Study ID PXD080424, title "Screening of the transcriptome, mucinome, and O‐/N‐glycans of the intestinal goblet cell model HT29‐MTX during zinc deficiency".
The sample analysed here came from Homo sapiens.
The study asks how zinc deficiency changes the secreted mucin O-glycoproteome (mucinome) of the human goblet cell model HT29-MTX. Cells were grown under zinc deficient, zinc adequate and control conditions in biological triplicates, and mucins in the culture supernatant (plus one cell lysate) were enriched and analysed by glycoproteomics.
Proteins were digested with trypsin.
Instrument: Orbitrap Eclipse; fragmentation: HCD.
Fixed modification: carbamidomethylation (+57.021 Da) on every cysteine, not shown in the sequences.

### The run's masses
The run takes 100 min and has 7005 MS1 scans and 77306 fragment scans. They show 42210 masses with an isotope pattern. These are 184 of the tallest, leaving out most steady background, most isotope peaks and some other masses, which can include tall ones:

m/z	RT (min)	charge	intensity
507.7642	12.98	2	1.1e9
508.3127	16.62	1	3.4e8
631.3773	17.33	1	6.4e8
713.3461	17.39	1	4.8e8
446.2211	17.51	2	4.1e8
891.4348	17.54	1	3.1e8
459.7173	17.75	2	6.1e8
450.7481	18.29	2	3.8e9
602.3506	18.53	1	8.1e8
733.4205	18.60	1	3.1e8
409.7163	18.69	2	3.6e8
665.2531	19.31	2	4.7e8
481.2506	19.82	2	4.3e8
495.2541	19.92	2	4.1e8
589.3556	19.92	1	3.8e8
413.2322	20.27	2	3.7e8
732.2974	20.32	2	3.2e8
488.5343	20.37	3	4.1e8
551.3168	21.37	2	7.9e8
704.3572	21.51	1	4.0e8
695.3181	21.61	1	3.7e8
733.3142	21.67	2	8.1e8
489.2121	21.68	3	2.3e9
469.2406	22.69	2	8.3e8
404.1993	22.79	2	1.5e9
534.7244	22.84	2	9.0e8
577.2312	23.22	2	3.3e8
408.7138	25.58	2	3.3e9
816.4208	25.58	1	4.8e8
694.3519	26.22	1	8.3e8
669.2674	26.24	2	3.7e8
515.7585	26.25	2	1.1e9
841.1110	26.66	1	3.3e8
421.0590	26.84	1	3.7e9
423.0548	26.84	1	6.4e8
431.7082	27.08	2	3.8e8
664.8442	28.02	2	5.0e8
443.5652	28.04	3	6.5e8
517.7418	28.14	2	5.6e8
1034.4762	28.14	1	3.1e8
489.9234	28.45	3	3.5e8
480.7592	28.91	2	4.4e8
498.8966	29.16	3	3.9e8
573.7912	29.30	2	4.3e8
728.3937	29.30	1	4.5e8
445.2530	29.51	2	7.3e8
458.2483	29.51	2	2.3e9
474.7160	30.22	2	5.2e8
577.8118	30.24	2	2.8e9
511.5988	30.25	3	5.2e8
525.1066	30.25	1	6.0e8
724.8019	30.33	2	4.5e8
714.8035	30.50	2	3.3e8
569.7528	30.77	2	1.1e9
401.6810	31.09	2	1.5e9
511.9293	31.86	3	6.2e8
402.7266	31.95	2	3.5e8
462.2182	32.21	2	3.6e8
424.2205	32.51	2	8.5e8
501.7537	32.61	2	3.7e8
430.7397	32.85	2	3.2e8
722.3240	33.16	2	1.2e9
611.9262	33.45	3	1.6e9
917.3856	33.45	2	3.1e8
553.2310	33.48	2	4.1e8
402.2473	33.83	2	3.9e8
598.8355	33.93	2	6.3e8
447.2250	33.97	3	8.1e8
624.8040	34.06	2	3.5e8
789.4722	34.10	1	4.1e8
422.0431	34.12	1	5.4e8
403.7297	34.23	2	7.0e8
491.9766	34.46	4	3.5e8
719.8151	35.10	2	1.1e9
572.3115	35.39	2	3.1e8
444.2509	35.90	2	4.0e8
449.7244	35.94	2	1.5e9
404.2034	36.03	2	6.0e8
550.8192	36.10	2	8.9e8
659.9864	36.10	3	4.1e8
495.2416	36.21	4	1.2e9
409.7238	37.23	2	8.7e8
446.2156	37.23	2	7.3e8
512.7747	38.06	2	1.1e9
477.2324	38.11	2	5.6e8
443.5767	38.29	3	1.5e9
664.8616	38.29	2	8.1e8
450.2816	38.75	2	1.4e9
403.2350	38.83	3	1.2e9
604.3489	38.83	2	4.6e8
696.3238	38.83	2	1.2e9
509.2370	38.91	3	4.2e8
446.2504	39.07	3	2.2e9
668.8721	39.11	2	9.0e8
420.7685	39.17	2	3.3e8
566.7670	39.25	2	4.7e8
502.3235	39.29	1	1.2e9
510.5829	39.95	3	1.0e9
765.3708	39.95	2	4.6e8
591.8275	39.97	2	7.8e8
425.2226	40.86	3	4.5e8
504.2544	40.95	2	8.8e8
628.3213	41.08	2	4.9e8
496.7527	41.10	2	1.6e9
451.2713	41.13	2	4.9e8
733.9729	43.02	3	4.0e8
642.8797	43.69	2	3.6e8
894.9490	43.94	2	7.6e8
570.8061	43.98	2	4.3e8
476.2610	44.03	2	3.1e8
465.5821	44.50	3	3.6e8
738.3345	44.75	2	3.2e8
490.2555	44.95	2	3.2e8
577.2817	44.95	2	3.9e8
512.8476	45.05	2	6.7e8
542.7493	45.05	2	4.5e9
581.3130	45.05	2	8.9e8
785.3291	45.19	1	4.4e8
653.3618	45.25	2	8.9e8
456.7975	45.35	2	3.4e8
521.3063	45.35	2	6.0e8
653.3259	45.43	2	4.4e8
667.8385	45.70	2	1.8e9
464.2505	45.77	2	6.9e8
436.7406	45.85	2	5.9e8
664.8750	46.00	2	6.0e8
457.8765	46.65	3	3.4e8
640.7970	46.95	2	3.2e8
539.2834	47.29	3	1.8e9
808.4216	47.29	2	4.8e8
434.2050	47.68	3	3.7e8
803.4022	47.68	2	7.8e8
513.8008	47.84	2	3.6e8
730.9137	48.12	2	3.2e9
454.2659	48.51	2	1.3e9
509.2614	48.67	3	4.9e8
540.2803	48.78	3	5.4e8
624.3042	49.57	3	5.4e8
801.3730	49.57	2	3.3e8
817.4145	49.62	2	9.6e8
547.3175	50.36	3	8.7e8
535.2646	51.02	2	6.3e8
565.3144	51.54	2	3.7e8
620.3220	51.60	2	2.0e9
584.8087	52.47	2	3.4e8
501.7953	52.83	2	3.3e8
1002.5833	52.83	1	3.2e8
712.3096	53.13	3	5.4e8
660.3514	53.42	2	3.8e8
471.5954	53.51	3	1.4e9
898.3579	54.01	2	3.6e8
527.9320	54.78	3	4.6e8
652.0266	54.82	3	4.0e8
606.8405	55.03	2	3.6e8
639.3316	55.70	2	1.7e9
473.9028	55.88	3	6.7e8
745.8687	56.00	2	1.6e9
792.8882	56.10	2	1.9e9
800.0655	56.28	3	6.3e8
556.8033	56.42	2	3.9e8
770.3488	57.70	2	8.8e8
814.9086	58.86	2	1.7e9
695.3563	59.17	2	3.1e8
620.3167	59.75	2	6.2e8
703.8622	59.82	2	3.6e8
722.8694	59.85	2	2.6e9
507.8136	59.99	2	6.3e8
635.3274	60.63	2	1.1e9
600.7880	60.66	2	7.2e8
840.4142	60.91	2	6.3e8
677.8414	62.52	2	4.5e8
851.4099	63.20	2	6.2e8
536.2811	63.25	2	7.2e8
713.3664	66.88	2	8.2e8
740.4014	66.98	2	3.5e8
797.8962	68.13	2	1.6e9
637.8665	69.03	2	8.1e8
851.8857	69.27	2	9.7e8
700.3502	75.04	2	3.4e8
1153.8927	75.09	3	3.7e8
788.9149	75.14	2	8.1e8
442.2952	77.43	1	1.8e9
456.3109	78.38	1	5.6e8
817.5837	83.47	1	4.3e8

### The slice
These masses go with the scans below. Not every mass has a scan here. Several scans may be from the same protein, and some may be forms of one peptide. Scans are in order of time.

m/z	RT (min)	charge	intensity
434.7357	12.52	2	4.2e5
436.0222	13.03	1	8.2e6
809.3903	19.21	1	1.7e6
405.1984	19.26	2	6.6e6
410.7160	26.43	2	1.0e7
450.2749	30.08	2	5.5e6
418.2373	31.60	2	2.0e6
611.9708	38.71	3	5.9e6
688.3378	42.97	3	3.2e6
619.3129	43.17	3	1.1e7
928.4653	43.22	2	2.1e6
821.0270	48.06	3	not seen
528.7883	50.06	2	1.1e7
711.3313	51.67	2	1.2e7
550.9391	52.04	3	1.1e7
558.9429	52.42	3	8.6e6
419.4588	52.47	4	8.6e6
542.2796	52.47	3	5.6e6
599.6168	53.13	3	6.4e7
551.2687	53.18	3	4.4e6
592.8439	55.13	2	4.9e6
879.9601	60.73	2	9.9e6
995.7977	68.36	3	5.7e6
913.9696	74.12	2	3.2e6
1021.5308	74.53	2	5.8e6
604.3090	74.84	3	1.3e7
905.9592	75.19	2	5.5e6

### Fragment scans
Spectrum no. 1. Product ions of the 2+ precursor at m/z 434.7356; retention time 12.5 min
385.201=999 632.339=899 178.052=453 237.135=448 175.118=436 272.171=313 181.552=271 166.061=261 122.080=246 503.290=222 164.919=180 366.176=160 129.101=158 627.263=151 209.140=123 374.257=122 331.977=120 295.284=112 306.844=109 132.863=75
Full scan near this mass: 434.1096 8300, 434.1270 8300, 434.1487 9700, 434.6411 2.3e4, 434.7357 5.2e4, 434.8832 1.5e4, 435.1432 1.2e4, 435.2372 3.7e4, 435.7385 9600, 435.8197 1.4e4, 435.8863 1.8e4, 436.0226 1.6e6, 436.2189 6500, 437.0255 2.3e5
Ions assigned:
175.12,y1 +R
374.26,y3 +AK
503.29,y4 +E
632.34,y5 +E
385.20,y6^2 +H
237.14,b2 +VH
366.18,b3 +E
209.14,a2
Best match: VHEEAKR
Posterior probability: 99%
Also possible: -

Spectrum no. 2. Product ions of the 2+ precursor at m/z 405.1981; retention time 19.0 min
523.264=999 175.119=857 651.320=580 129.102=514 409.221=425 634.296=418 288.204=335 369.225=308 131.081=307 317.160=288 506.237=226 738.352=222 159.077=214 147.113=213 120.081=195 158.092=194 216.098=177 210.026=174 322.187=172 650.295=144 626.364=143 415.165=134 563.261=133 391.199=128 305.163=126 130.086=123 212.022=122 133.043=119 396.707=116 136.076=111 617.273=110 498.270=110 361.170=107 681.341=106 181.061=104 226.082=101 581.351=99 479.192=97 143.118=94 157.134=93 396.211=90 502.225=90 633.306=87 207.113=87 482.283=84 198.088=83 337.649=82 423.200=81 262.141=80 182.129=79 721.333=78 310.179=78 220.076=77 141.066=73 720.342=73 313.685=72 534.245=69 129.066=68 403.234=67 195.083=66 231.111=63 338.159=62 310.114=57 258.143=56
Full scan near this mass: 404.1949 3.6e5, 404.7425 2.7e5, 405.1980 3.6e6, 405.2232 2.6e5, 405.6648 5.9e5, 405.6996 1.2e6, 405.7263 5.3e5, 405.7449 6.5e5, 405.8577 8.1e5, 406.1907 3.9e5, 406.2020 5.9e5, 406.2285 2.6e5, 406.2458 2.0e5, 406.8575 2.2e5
Ions assigned:
175.12,y1 +R
523.26,y5
651.32,y7 +GA
738.35,y8 +S
159.08,b2 +AS
216.10,b3 +G
158.09,y1-17
506.24,y5-17
634.30,y7-17
720.34,y8-18
721.33,y8-17
361.17,y8-17^2
141.07,b2-18
198.09,b3-18
617.27,b8-18
131.08,a2
129.07,int(GA)
136.08,imm(Y)
Best match: ASGAGAGYR
Posterior probability: 95%
Also possible: -

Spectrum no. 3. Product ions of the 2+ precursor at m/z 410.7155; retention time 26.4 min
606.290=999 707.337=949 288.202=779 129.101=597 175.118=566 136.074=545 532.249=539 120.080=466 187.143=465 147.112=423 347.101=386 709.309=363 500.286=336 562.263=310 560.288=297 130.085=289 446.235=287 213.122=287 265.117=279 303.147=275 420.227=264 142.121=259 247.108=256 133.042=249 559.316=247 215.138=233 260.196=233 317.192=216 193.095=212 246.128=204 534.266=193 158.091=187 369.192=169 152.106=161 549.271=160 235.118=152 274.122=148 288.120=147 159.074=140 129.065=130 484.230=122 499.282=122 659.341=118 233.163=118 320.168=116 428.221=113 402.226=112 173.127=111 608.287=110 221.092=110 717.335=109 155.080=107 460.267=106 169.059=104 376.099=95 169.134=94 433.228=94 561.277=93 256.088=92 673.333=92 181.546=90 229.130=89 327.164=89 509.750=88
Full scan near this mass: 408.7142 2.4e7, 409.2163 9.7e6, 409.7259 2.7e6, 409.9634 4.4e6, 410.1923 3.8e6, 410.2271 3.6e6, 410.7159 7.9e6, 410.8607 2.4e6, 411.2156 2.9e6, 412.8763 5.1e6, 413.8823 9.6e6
Ions assigned:
147.11,y1 +K
260.20,y2 +L
420.23,y3 +C
549.27,y4 +E
606.29,y5 +G
707.34,y6 +T
215.14,b2 +LT
129.10,y1-18
130.09,y1-17
187.14,a2
288.12,int(TGE)
347.10,int(GEC)
133.04,imm(C(cam))
Best match: LTGECLK
Posterior probability: 99%
Also possible: -

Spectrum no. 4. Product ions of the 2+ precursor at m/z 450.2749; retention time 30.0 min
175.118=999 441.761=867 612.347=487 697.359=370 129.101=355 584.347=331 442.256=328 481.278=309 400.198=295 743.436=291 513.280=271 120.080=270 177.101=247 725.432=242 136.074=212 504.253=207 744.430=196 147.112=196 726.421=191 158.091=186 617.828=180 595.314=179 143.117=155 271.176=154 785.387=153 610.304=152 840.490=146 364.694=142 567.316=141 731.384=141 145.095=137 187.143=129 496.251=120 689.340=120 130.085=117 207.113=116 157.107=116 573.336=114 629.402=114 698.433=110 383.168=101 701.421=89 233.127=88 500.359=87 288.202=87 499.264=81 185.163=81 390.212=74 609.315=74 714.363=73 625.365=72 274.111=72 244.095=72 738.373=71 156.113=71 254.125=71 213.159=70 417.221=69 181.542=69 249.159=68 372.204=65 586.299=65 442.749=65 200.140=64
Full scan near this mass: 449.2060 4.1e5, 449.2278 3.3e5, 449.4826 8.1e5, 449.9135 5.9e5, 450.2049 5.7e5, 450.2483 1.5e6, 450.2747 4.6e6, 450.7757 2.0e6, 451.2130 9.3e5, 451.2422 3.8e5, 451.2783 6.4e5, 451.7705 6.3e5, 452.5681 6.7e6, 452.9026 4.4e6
Ions assigned:
175.12,y1 +R
288.20,y2 +I
500.36,y4 +LV
629.40,y5 +E
743.44,y6 +N
400.20,b3 +RNE
513.28,b4 +L
612.35,b5 +V
725.43,b6 +I
157.11,y1-18
158.09,y1-17
271.18,y2-17
726.42,y6-17
254.13,b2-17
383.17,b3-17
496.25,b4-17
595.31,b5-17
372.20,a3
441.76,prec-17^2
185.16,int(LV-28)
213.16,int(LV)
244.10,int(NE)
Best match: RNELVIR
Posterior probability: 99%
Also possible: -

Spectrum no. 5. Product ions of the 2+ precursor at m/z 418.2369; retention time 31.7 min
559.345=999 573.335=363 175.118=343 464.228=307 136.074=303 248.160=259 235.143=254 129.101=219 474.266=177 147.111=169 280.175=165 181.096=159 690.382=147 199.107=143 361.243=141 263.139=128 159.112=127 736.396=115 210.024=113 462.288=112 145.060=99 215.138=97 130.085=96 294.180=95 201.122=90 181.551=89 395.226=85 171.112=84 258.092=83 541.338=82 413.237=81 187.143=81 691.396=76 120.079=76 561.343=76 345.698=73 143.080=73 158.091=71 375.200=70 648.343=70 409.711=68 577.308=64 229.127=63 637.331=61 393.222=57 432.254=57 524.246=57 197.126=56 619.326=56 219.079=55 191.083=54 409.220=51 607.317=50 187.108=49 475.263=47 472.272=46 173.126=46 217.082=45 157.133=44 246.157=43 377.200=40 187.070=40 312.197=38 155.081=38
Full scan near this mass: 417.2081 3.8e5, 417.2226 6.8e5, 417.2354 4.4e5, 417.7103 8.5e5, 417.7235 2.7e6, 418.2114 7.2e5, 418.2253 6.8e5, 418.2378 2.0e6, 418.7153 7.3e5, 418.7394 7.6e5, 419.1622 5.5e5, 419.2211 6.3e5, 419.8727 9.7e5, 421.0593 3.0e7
Ions assigned:
175.12,y1 +R
375.20,y3 +AE
474.27,y4 +V
573.34,y5 +V
736.40,y6 +Y
263.14,b2 +VY
158.09,y1-17
229.13,y4-17^2
235.14,a2
136.07,imm(Y)
Best match: VYVVAER
Posterior probability: 99%
Also possible: -

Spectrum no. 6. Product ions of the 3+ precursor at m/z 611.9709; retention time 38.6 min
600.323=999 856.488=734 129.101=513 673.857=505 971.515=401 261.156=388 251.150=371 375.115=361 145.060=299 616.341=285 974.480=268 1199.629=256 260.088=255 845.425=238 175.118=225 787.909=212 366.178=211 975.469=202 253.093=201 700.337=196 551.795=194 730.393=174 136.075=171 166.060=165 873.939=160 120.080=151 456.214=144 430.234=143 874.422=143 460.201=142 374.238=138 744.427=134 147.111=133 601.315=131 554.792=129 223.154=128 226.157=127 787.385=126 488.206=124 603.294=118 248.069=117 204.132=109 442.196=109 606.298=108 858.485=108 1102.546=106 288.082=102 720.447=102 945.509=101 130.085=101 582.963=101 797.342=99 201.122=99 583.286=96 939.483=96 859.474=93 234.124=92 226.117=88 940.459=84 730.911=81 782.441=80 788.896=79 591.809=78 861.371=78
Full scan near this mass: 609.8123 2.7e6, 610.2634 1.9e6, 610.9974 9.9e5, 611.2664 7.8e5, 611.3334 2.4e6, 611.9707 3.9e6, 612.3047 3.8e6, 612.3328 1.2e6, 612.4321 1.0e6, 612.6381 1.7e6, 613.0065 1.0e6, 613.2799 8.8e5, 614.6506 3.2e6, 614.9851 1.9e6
Ions assigned:
147.11,y1 +K
204.13,y2 +G
261.16,y3 +G
374.24,y4 +I
616.34,y7 +GNA
744.43,y8 +K
859.47,y9 +D
430.23,y9^2
974.48,y10 +D
551.80,y11^2 +K
1199.63,y12 +P
600.32,y12^2
673.86,y13^2 +F
730.39,y14^2 +L
787.91,y15^2 +D
845.43,y16^2 +D
873.94,y17^2 +G
582.96,y17^3
145.06,b2 +SG
260.09,b3 +D
375.12,b4 +D
488.21,b5 +L
787.39,b15^2
129.10,y1-18
130.09,y1-17
591.81,y12-17^2
460.20,a5
606.30,prec-17^3
226.16,int(PK)
288.08,int(GDD)
120.08,imm(F)
Best match: SGDDLFPKDDKGNAIGGK
Posterior probability: 99%
Also possible: -

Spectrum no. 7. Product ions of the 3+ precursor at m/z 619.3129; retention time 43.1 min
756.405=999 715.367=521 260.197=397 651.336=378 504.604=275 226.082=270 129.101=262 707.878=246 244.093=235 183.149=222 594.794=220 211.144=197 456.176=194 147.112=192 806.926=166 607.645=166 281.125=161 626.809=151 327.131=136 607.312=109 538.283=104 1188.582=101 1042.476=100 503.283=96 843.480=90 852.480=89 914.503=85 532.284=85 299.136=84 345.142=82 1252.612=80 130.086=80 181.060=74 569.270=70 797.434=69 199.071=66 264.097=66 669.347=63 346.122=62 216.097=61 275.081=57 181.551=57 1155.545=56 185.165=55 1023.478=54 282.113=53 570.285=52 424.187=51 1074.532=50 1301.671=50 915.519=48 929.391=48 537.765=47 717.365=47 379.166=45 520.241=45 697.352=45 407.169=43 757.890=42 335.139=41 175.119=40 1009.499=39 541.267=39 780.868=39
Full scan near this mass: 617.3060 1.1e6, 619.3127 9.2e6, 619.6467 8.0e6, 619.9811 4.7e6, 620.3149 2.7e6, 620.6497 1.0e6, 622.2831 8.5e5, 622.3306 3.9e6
Ions assigned:
147.11,y1 +K
260.20,y2 +I
503.28,y4 +QD
715.37,y6 +PD
914.50,y8 +AK
1074.53,y9 +C
537.77,y9^2
1188.58,y10 +N
594.79,y10^2
1301.67,y11 +L
651.34,y11^2
707.88,y12^2 +L
756.41,y13^2 +P
504.60,y13^3
806.93,y14^2 +T
538.28,y14^3
244.09,b2 +EN
345.14,b3 +T
129.10,y1-18
130.09,y1-17
697.35,y6-18
226.08,b2-18
327.13,b3-18
424.19,b4-18
216.10,a2
183.15,int(PL-28)
211.14,int(PL)
275.08,int(NC)
346.12,int(NCA)
456.18,int(PDQD)
669.35,int(PLLNCA)
Best match: ENTPLLNCAKPDQDIK
Posterior probability: 99%
Also possible: -

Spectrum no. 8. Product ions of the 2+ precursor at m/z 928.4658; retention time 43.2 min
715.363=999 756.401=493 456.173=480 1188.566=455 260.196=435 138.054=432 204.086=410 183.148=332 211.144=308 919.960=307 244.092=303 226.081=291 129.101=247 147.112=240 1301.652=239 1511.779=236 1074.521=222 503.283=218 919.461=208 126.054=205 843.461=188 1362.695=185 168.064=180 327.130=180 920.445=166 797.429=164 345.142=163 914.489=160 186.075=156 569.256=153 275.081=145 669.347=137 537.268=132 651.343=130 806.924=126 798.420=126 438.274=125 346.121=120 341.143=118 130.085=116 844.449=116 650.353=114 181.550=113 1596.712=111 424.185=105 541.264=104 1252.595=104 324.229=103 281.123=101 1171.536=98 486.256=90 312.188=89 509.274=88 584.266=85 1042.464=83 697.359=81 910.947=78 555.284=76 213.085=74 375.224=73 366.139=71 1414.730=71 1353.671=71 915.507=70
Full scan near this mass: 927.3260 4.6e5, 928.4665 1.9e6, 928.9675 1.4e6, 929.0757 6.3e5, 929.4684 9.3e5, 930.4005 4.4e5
The same neutral mass as scan 7, in a different charge state and at about the same time. Shared peaks include scan 7's y4, y6, y8, y9, y10, y11, y13^2 and y14^2.
Ions assigned:
147.11,y1 +K
260.20,y2 +I
375.22,y3 +D
503.28,y4 +Q
715.36,y6 +PD
843.46,y7 +K
914.49,y8 +A
1074.52,y9 +C
1188.57,y10 +N
1301.65,y11 +L
1414.73,y12 +L
1511.78,y13 +P
756.40,y13^2
806.92,y14^2 +T
244.09,b2 +EN
345.14,b3 +T
555.28,b5 +PL
1353.67,b12
1596.71,b14 +QD
129.10,y1-18
130.09,y1-17
486.26,y4-17
697.36,y6-18
1171.54,y10-17
798.42,y14-17^2
226.08,b2-18
327.13,b3-18
424.19,b4-18
537.27,b5-18
650.35,b6-18
651.34,b6-17
919.46,prec-18^2
919.96,prec-17^2
183.15,int(PL-28)
211.14,int(PL)
213.09,int(PD)
275.08,int(NC)
324.23,int(PLL)
341.14,int(PDQ)
346.12,int(NCA)
438.27,int(PLLN)
456.17,int(PDQD)
569.26,int(PDQDI)
Best match: ENTPLLNCAKPDQDIK
Posterior probability: 99%
Also possible: -

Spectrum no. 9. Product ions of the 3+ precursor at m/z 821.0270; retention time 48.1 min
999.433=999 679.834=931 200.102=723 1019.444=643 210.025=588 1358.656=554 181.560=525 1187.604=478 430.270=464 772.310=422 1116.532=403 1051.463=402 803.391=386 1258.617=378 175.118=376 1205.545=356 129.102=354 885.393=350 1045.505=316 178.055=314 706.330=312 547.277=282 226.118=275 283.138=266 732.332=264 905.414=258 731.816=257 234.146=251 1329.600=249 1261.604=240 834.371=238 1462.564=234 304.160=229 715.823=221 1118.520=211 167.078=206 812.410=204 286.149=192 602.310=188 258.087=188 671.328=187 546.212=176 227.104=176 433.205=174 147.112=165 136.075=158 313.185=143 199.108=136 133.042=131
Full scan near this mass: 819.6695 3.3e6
Ions assigned:
175.12,y1 +R
304.16,y2 +E
433.21,y3 +E
706.33,y5 +CI
834.37,y6 +Q
905.41,y7 +A
1019.44,y8 +N
1118.52,y9 +V
1205.55,y10 +S
731.82,y12^2 +PC
546.21,b4
772.31,b6 +PE
885.39,b7 +L
999.43,b8 +N
286.15,y2-18
133.04,imm(C(cam))
Best match: NCRN(deam)PELNPCSVNAQCIEER
Posterior probability: 60%
Also possible: N(deam)CRNPELNPCSVNAQCIEER, probability 35%

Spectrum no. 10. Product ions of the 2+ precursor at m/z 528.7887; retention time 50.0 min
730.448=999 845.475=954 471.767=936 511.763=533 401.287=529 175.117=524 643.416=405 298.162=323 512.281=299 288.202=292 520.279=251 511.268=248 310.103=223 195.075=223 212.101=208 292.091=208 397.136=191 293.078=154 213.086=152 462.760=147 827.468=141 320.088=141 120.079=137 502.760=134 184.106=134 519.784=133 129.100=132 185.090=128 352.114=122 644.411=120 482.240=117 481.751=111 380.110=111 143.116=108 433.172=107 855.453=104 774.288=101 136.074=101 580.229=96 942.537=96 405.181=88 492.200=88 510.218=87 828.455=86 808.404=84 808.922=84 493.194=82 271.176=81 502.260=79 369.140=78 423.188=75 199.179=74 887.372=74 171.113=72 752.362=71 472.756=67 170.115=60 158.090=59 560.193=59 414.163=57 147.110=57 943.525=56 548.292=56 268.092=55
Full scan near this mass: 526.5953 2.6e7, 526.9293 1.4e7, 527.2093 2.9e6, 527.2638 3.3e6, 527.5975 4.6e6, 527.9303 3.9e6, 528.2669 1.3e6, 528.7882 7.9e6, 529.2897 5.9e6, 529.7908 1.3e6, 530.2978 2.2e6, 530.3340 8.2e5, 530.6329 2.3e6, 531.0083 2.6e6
Ions assigned:
175.12,y1 +R
288.20,y2 +I
401.29,y3 +L
643.42,y5 +LE
730.45,y6 +S
845.48,y7 +D
942.54,y8 +P
471.77,y8^2
212.10,b2 +NP
414.16,b4 +DS
158.09,y1-17
271.18,y2-17
827.47,y7-18
828.46,y7-17
462.76,y8-18^2
195.08,b2-17
310.10,b3-17
397.14,b4-17
510.22,b5-17
184.11,a2
519.78,prec-18^2
520.28,prec-17^2
185.09,int(PD-28)
213.09,int(PD)
Best match: NPDSLELIR
Posterior probability: 99%
Also possible: -

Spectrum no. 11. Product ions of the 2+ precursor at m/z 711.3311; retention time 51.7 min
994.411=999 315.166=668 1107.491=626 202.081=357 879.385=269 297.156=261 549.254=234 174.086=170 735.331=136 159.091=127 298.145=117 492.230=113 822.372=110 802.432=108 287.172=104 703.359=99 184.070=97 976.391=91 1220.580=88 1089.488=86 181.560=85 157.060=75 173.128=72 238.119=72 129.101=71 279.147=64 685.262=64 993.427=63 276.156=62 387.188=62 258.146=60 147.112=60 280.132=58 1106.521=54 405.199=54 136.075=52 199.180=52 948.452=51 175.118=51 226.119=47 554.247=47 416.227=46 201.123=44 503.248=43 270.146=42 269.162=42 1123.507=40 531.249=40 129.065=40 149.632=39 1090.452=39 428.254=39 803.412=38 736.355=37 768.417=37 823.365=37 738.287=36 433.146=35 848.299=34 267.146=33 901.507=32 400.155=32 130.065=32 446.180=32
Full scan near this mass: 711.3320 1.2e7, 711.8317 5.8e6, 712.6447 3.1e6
Ions assigned:
147.11,y1 +K
276.16,y2 +E
405.20,y3 +E
492.23,y4 +S
549.25,y5 +G
735.33,y6 +W
822.37,y7 +S
879.39,y8 +G
994.41,y9 +N(deam)
1107.49,y10 +L
554.25,y10^2
1220.58,y11 +L
202.08,b2 +NS
315.17,b3 +L
428.25,b4 +L
129.10,y1-18
258.15,y2-18
387.19,y3-18
531.25,y5-18
976.39,y9-18
1089.49,y10-18
1090.45,y10-17
184.07,b2-18
297.16,b3-18
298.15,b3-17
174.09,a2
287.17,a3
173.13,int(SL-28)
201.12,int(SL)
159.09,imm(W)
Best match: NSLLN(deam)GSWGSEEK
Posterior probability: 99%
Also possible: -

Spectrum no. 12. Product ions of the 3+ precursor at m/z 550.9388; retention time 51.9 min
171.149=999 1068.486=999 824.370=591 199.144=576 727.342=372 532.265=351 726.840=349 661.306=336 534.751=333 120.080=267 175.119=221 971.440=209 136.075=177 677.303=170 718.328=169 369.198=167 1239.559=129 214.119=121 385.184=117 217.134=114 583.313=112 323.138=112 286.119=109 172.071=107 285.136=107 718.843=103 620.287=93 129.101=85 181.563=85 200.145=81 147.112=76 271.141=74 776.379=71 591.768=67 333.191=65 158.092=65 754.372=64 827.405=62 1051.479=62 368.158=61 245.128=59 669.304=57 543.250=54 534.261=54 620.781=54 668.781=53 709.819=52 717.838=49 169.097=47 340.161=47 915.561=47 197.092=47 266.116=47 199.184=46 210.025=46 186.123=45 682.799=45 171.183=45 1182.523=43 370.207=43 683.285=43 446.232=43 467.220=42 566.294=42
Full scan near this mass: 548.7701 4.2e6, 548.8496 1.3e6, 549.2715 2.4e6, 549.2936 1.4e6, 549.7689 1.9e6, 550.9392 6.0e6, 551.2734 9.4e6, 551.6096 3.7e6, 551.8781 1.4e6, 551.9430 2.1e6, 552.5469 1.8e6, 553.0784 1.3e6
Ions assigned:
175.12,y1 +R
369.20,y3 +GH
532.27,y4 +Y
661.31,y5 +E
824.37,y6 +Y
971.44,y7 +F
1068.49,y8 +P
534.75,y8^2
1182.52,y9 +N
591.77,y9^2
1239.56,y10 +G
620.29,y10^2
677.30,y11^2 +N
726.84,y12^2 +V
776.38,y13^2 +V
199.14,b2 +VV
583.31,b6
158.09,y1-17
1051.48,y8-17
668.78,y11-17^2
717.84,y12-18^2
718.33,y12-17^2
566.29,b6-17
171.15,a2
172.07,int(NG)
186.12,int(VN-28)
214.12,int(VN)
217.13,int(PF-28)
245.13,int(PF)
271.14,int(VNG)
370.21,int(VVNG)
385.18,int(VNGN)
120.08,imm(F)
136.08,imm(Y)
200.15,b2 iso1
727.34,y12^2 iso1
Best match: VVVNGNPFYEYGHR
Posterior probability: 99%
Also possible: -

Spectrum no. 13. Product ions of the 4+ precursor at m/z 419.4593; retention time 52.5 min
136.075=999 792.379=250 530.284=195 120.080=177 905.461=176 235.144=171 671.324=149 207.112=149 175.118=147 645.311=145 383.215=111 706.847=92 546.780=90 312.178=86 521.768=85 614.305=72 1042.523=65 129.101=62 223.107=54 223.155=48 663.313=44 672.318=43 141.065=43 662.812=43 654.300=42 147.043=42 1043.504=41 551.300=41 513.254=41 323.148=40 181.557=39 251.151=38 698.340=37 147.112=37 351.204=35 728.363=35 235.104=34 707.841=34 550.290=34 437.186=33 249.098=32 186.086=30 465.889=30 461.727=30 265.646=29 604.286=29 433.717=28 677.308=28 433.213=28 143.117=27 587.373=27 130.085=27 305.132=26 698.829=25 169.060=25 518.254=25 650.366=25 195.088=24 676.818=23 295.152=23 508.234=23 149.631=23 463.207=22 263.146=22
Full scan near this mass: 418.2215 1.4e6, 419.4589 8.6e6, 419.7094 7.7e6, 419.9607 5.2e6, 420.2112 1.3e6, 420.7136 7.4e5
Ions assigned:
175.12,y1 +R
312.18,y2 +H
383.22,y3 +A
530.28,y4 +F
265.65,y4^2
645.31,y5 +D
792.38,y6 +F
905.46,y7 +L
1042.52,y8 +H
521.77,y8^2
614.31,y10^2 +GQ
671.32,y11^2 +N
706.85,y12^2 +A
295.15,y2-17
513.25,y4-17
662.81,y11-17^2
235.14,a2
186.09,int(AN)
223.16,int(HL-28)
251.15,int(HL)
323.15,int(GQH)
120.08,imm(F)
136.08,imm(Y)
663.31,y11-17^2 iso1
Best match: VYANGQHLFDFAHR
Posterior probability: 99%
Also possible: -

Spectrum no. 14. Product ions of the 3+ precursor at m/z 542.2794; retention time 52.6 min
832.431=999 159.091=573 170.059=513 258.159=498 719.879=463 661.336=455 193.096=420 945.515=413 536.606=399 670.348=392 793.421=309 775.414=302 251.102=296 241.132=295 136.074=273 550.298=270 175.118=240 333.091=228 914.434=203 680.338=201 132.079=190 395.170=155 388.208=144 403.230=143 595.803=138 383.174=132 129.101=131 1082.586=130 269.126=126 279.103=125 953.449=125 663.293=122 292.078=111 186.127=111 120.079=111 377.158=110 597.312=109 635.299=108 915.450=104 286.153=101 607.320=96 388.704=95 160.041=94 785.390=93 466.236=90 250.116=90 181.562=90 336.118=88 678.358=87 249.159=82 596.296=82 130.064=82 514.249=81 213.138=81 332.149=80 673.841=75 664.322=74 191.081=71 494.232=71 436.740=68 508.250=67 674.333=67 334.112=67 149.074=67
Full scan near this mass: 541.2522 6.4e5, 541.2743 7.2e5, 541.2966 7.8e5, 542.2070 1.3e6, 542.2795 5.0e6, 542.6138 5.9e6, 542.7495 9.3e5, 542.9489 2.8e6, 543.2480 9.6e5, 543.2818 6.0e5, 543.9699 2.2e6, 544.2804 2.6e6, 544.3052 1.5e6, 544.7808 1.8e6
Ions assigned:
175.12,y1 +R
403.23,y3 +VE
550.30,y4 +F
678.36,y5 +Q
775.41,y6 +P
388.21,y6^2
832.43,y7 +G
945.52,y8 +L
1082.59,y9 +H
670.35,y11^2 +EQ
719.88,y12^2 +V
286.15,b2 +WV
661.34,b11^2
597.31,y10-17^2
663.29,b5-17
332.15,b5-17^2
258.16,a2
536.61,prec-17^3
377.16,int(EQH-18)
395.17,int(EQH)
494.23,int(VEQH)
508.25,int(EQHL)
120.08,imm(F)
159.09,imm(W)
Best match: WVEQHLGPQFVER
Posterior probability: 99%
Also possible: -

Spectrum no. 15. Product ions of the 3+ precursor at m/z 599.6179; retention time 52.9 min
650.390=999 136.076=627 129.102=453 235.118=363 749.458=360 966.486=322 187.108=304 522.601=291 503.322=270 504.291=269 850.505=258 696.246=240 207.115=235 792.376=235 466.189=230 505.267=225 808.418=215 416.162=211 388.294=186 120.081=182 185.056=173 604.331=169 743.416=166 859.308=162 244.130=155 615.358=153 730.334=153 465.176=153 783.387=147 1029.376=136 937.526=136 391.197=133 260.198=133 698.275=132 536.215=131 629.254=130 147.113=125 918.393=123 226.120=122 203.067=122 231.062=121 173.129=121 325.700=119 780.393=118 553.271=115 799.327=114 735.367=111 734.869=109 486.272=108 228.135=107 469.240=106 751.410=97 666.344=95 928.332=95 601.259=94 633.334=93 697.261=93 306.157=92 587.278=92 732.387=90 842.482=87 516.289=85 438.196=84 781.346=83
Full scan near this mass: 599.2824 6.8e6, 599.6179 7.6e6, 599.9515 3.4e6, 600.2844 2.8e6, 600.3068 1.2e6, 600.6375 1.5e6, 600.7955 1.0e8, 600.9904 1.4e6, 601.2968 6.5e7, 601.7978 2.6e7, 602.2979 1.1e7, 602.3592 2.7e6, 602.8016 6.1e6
Ions assigned:
147.11,y1 +K
260.20,y2 +L
388.29,y3 +K
503.32,y4 +D
650.39,y5 +F
325.70,y5^2
749.46,y6 +V
850.51,y7 +T
937.53,y8 +S
666.34,y11^2 +ACY
734.87,y12^2 +H
783.39,y13^2 +P
522.60,y13^3
231.06,b2 +DD
465.18,b4 +PH
536.22,b5 +A
696.25,b6 +C
859.31,b7 +Y
129.10,y1-18
928.33,b8-18
1029.38,b9-18
203.07,a2
244.13,int(DK)
306.16,int(PHA)
391.20,int(FDK)
466.19,int(PHAC)
629.25,int(PHACY)
120.08,imm(F)
136.08,imm(Y)
735.37,y12^2 iso1
Best match: DDPHACYSTVFDKLK with an M+1 precursor
Posterior probability: 90%
Also possible: -

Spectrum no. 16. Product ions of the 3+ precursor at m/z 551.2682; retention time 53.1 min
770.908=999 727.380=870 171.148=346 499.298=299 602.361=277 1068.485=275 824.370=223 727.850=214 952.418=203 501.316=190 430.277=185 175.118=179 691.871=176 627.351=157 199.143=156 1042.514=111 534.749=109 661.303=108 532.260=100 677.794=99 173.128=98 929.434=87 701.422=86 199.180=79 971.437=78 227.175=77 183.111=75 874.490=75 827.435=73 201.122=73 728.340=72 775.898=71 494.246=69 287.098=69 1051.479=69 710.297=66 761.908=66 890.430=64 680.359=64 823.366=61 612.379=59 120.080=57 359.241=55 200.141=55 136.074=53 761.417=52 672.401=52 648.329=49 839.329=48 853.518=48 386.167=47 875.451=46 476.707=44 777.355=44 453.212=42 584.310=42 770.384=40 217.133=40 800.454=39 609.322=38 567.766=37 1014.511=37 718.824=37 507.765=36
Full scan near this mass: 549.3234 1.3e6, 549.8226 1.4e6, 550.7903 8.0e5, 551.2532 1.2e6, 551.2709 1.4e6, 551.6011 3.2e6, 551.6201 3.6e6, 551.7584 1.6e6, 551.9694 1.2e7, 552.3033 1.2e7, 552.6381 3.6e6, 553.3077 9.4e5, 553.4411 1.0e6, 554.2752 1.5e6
Compared with scan 12, the neutral mass is about 0.99 Da heavier. The peaks in common include that scan's b2, y1, y4, y5, y6, y7, y8 and y8^2. Shifted by that mass, divided by the ion's charge: scan 12's b6 to 584.31, y11^2 to 677.79.
Ions assigned:
175.12,y1 +R
532.26,y4 +YGH
661.30,y5 +E
824.37,y6 +Y
971.44,y7 +F
1068.49,y8 +P
534.75,y8^2
677.79,y11^2 +N(deam)GN
199.14,b2 +VV
584.31,b6
1051.48,y8-17
718.82,y12-17^2
171.15,a2
287.10,int(N(deam)GN)
386.17,int(VN(deam)GN)
120.08,imm(F)
136.07,imm(Y)
Best match: VVVN(deam)GNPFYEYGHR
Posterior probability: 85%
Also possible: VVVNGN(deam)PFYEYGHR, probability 10%

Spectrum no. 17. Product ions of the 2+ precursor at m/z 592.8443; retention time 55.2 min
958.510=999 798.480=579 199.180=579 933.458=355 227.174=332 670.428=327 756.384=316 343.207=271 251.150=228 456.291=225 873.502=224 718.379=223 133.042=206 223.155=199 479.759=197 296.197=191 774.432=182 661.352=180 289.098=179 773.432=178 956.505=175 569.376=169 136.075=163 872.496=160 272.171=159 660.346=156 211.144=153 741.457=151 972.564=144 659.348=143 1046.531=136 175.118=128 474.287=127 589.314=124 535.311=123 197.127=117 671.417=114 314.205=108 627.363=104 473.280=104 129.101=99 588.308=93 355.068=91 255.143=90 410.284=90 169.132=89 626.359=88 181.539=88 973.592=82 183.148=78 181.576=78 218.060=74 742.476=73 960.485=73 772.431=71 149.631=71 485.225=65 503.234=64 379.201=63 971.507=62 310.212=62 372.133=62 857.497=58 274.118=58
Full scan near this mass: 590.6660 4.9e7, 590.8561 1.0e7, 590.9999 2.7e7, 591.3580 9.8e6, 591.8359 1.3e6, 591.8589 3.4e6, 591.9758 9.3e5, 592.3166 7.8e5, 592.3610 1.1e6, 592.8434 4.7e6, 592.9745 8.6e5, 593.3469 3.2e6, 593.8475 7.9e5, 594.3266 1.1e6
Ions assigned:
175.12,y1 +R
272.17,y2 +P
343.21,y3 +A
456.29,y4 +I
569.38,y5 +L
670.43,y6 +T
741.46,y7 +A
798.48,y8 +G
958.51,y9 +C
479.76,y9^2
227.17,b2 +LL
255.14,y2-17
199.18,a2
289.10,int(CGA)
133.04,imm(C(cam))
Best match: LLCGATLIAPR
Posterior probability: 99%
Also possible: -

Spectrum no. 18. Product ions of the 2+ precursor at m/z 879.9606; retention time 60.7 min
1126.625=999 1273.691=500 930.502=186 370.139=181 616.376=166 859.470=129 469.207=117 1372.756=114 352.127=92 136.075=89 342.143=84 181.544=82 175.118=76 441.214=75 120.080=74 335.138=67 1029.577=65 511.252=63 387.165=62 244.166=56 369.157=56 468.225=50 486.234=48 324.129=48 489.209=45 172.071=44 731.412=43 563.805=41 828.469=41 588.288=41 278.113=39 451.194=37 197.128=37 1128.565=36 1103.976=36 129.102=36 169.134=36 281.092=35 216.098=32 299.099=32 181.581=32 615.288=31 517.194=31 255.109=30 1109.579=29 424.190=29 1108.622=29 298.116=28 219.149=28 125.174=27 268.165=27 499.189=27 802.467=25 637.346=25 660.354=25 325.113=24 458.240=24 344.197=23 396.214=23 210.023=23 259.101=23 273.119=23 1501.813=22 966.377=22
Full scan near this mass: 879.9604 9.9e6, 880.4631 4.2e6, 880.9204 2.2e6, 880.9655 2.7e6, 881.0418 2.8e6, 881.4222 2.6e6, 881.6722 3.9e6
Ions assigned:
175.12,y1 +R
616.38,y5
731.41,y6 +D
859.47,y8 +GA
930.50,y9 +A
1029.58,y10 +V
1126.63,y11 +P
563.81,y11^2
1273.69,y12 +F
637.35,y12^2
1372.76,y13 +V
172.07,b2 +NG
259.10,b3 +S
387.17,b5 +GA
486.23,b6 +V
1108.62,y11-18
1109.58,y11-17
298.12,b4-18
299.10,b4-17
369.16,b5-18
370.14,b5-17
468.23,b6-18
469.21,b6-17
615.29,b7-18
169.13,int(PV-28)
197.13,int(PV)
216.10,int(SGA)
268.17,int(PVA)
273.12,int(GSGA)
344.20,int(VFP)
511.25,int(PVAGAD)
120.08,imm(F)
Best match: NGSGAVFPVAGADVQTLR
Posterior probability: 99%
Also possible: -

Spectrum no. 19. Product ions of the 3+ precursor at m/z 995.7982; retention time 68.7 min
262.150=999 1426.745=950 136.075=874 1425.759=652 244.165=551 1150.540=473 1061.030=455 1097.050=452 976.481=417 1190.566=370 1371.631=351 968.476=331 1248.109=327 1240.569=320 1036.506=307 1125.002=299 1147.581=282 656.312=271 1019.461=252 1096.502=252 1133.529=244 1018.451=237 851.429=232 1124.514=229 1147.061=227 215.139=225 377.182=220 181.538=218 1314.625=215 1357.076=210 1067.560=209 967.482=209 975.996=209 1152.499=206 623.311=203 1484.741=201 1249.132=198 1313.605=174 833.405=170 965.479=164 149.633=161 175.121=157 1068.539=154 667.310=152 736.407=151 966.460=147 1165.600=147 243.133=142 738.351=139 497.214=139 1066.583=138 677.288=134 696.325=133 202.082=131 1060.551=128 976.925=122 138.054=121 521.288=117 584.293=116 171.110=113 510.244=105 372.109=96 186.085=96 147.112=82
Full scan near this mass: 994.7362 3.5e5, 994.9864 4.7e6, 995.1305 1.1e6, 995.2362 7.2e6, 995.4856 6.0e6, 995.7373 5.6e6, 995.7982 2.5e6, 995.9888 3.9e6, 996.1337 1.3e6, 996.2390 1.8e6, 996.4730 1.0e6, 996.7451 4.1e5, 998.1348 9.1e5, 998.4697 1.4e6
Ions assigned: no ion series assigned
Best match: unknown

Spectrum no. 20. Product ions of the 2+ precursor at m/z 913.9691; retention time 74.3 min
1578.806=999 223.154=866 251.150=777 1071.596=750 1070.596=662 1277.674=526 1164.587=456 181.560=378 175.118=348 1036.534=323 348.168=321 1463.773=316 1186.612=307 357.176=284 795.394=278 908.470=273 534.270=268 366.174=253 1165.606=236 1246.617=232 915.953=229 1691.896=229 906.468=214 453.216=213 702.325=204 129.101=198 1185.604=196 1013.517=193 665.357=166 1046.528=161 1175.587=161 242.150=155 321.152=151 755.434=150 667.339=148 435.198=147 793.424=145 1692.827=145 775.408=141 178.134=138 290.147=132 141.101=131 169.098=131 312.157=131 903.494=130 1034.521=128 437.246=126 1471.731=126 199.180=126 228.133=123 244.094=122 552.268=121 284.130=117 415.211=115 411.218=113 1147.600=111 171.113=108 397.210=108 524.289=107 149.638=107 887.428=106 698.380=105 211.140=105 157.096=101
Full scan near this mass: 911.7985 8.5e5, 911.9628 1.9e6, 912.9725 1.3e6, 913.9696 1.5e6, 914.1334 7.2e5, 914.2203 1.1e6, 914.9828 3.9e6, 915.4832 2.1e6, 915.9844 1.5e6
Ions assigned:
175.12,y1 +R
755.43,y7
1070.60,y10 +PAF
157.10,b2 +GV
228.13,b3 +A
357.18,b4 +E
129.10,a2
1071.60,y10 iso1
Best match: GVAEGEVDPAFGPLEALR
Posterior probability: 90%
Also possible: -

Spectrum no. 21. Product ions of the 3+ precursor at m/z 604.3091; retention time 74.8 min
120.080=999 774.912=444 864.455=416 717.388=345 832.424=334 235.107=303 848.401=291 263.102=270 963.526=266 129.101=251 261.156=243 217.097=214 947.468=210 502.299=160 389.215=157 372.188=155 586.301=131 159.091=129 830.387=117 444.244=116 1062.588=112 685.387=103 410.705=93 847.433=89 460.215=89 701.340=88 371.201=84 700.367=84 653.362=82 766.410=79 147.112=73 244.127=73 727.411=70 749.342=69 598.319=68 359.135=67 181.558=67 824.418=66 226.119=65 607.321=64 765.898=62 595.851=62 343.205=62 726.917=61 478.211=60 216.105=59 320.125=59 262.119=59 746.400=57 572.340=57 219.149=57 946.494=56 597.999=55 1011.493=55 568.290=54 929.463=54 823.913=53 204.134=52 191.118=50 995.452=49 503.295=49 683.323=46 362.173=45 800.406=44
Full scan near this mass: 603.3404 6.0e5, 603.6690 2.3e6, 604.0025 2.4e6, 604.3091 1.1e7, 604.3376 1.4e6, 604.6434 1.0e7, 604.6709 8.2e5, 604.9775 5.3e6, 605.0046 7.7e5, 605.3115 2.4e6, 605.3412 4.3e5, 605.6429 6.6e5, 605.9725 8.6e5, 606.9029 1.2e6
Ions assigned:
147.11,y1 +K
204.13,y2 +G
261.16,y3 +G
389.22,y4 +Q
502.30,y5 +L
717.39,y7 +NT
864.46,y8 +F
963.53,y9 +V
1062.59,y10 +V
595.85,y11^2 +K
653.36,y12^2 +D
746.40,y13^2 +W
774.91,y14^2 +G
832.42,y15^2 +D
263.10,b2 +FD
320.13,b3 +G
848.40,b7
947.47,b8 +V
129.10,y1-18
244.13,y3-17
371.20,y4-18
372.19,y4-17
700.37,y7-17
847.43,y8-17
946.49,y9-17
765.90,y14-18^2
830.39,b7-18
929.46,b8-18
235.11,a2
262.12,int(FN)
359.14,int(DGW)
120.08,imm(F)
159.09,imm(W)
Best match: FDGWDKVVFNTLQGGK
Posterior probability: 99%
Also possible: -

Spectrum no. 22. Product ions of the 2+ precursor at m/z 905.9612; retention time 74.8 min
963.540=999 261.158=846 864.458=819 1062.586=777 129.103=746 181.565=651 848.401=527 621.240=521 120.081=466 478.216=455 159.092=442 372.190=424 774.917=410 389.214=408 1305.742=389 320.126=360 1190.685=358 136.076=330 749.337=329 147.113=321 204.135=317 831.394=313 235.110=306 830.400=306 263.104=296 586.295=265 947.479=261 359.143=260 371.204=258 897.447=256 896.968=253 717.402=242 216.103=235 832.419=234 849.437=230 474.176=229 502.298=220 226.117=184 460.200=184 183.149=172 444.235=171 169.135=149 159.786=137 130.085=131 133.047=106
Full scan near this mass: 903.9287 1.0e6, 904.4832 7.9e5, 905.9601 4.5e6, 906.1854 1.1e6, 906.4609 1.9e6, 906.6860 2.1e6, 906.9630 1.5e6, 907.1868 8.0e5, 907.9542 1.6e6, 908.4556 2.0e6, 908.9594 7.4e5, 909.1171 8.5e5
Same neutral mass as scan 21, in a different charge state and at about the same time. Shared peaks include that scan's y4, y5, y7, y8, y9, y10, y14^2 and y15^2.
Ions assigned:
147.11,y1 +K
204.14,y2 +G
261.16,y3 +G
389.21,y4 +Q
502.30,y5 +L
717.40,y7 +NT
864.46,y8 +F
963.54,y9 +V
1062.59,y10 +V
1190.69,y11 +K
1305.74,y12 +D
774.92,y14^2 +GW
832.42,y15^2 +D
263.10,b2 +FD
320.13,b3 +G
621.24,b5 +WD
749.34,b6 +K
848.40,b7 +V
947.48,b8 +V
129.10,y1-18
130.09,y1-17
371.20,y4-18
372.19,y4-17
830.40,b7-18
235.11,a2
896.97,prec-18^2
897.45,prec-17^2
120.08,imm(F)
159.09,imm(W)
Best match: FDGWDKVVFNTLQGGK
Posterior probability: 99%
Also possible: -

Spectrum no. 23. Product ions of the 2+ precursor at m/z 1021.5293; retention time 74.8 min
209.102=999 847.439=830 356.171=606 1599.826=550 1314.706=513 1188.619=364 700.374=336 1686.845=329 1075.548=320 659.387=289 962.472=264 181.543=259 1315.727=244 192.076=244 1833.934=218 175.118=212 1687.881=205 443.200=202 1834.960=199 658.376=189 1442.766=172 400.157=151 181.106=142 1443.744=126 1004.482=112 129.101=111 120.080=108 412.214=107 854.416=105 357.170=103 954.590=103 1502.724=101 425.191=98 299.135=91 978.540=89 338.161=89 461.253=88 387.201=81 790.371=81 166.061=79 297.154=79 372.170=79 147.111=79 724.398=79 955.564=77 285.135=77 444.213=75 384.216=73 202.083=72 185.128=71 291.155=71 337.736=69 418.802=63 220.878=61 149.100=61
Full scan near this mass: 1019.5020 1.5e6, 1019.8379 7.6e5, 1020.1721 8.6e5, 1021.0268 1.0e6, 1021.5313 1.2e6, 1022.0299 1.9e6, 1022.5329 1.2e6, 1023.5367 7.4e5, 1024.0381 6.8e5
Ions assigned:
175.12,y1 +R
461.25,y5
700.37,y8 +PAA
847.44,y9 +F
962.47,y10 +D
1075.55,y11 +L
1188.62,y12 +I
1599.83,y16
1833.93,y18 +FS
209.10,b2 +AH
356.17,b3 +F
443.20,b4 +S
854.42,b8
387.20,y4-17
444.21,y5-17
338.16,b3-18
425.19,b4-18
181.11,a2
202.08,int(SN)
285.14,int(HF)
297.15,int(PAAG)
299.14,int(PSN)
120.08,imm(F)
Best match: AHFSPSNIILDFPAAGSAAR
Posterior probability: 99%
Also possible: -

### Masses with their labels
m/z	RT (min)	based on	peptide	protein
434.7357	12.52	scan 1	VHEEAKR	LAMC1
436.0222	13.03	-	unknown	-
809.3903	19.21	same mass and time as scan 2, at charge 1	ASGAGAGYR	IGFN1
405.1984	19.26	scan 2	ASGAGAGYR	IGFN1
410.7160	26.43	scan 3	LTGECLK	LAMC1
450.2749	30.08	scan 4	RNELVIR	G6PD
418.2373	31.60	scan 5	VYVVAER	SHH
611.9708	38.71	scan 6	SGDDLFPKDDKGNAIGGK	AKR1B10
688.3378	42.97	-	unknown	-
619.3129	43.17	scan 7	ENTPLLNCAKPDQDIK	EFNB2
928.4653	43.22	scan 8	ENTPLLNCAKPDQDIK	EFNB2
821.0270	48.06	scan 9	NCRN(deam)PELNPCSVNAQCIEER (site uncertain)	THBS4
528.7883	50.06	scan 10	NPDSLELIR	ASL
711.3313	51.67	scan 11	NSLLN(deam)GSWGSEEK	LGALS4
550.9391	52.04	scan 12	VVVNGNPFYEYGHR	LGALS4
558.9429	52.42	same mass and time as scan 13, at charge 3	VYANGQHLFDFAHR	LGALS4
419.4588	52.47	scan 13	VYANGQHLFDFAHR	LGALS4
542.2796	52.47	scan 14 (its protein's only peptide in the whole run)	WVEQHLGPQFVER	NT5C (rests on one peptide)
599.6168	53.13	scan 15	DDPHACYSTVFDKLK with an M+1 precursor	ALB of Bos taurus, a contaminant
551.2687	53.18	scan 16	VVVN(deam)GNPFYEYGHR (site uncertain)	LGALS4
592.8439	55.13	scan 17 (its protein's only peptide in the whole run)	LLCGATLIAPR	KLK11 (rests on one peptide)
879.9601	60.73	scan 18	NGSGAVFPVAGADVQTLR	QSOX1
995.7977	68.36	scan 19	unknown	-
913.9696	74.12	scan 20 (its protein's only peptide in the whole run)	GVAEGEVDPAFGPLEALR	MGAT4B (rests on one peptide)
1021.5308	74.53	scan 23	AHFSPSNIILDFPAAGSAAR	QSOX1
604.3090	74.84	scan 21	FDGWDKVVFNTLQGGK	LGALS4
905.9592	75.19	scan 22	FDGWDKVVFNTLQGGK	LGALS4

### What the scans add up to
- Scans 1 and 3: 2 peptides of Laminin subunit gamma-1 (LAMC1, P11047). These scans cover residues 845-851 and 1253-1259 of its 1609 residues.
- Scans 11, 12, 13, 16, 21 and 22: 4 peptides of Galectin-4 (LGALS4, P56470). These scans cover residues 68-83, 114-127, 249-261 and 287-300 of its 323 residues.
- Scans 18 and 23: 2 peptides of Sulfhydryl oxidase 1 (QSOX1, O00391). These scans cover residues 130-147 and 533-552 of its 747 residues.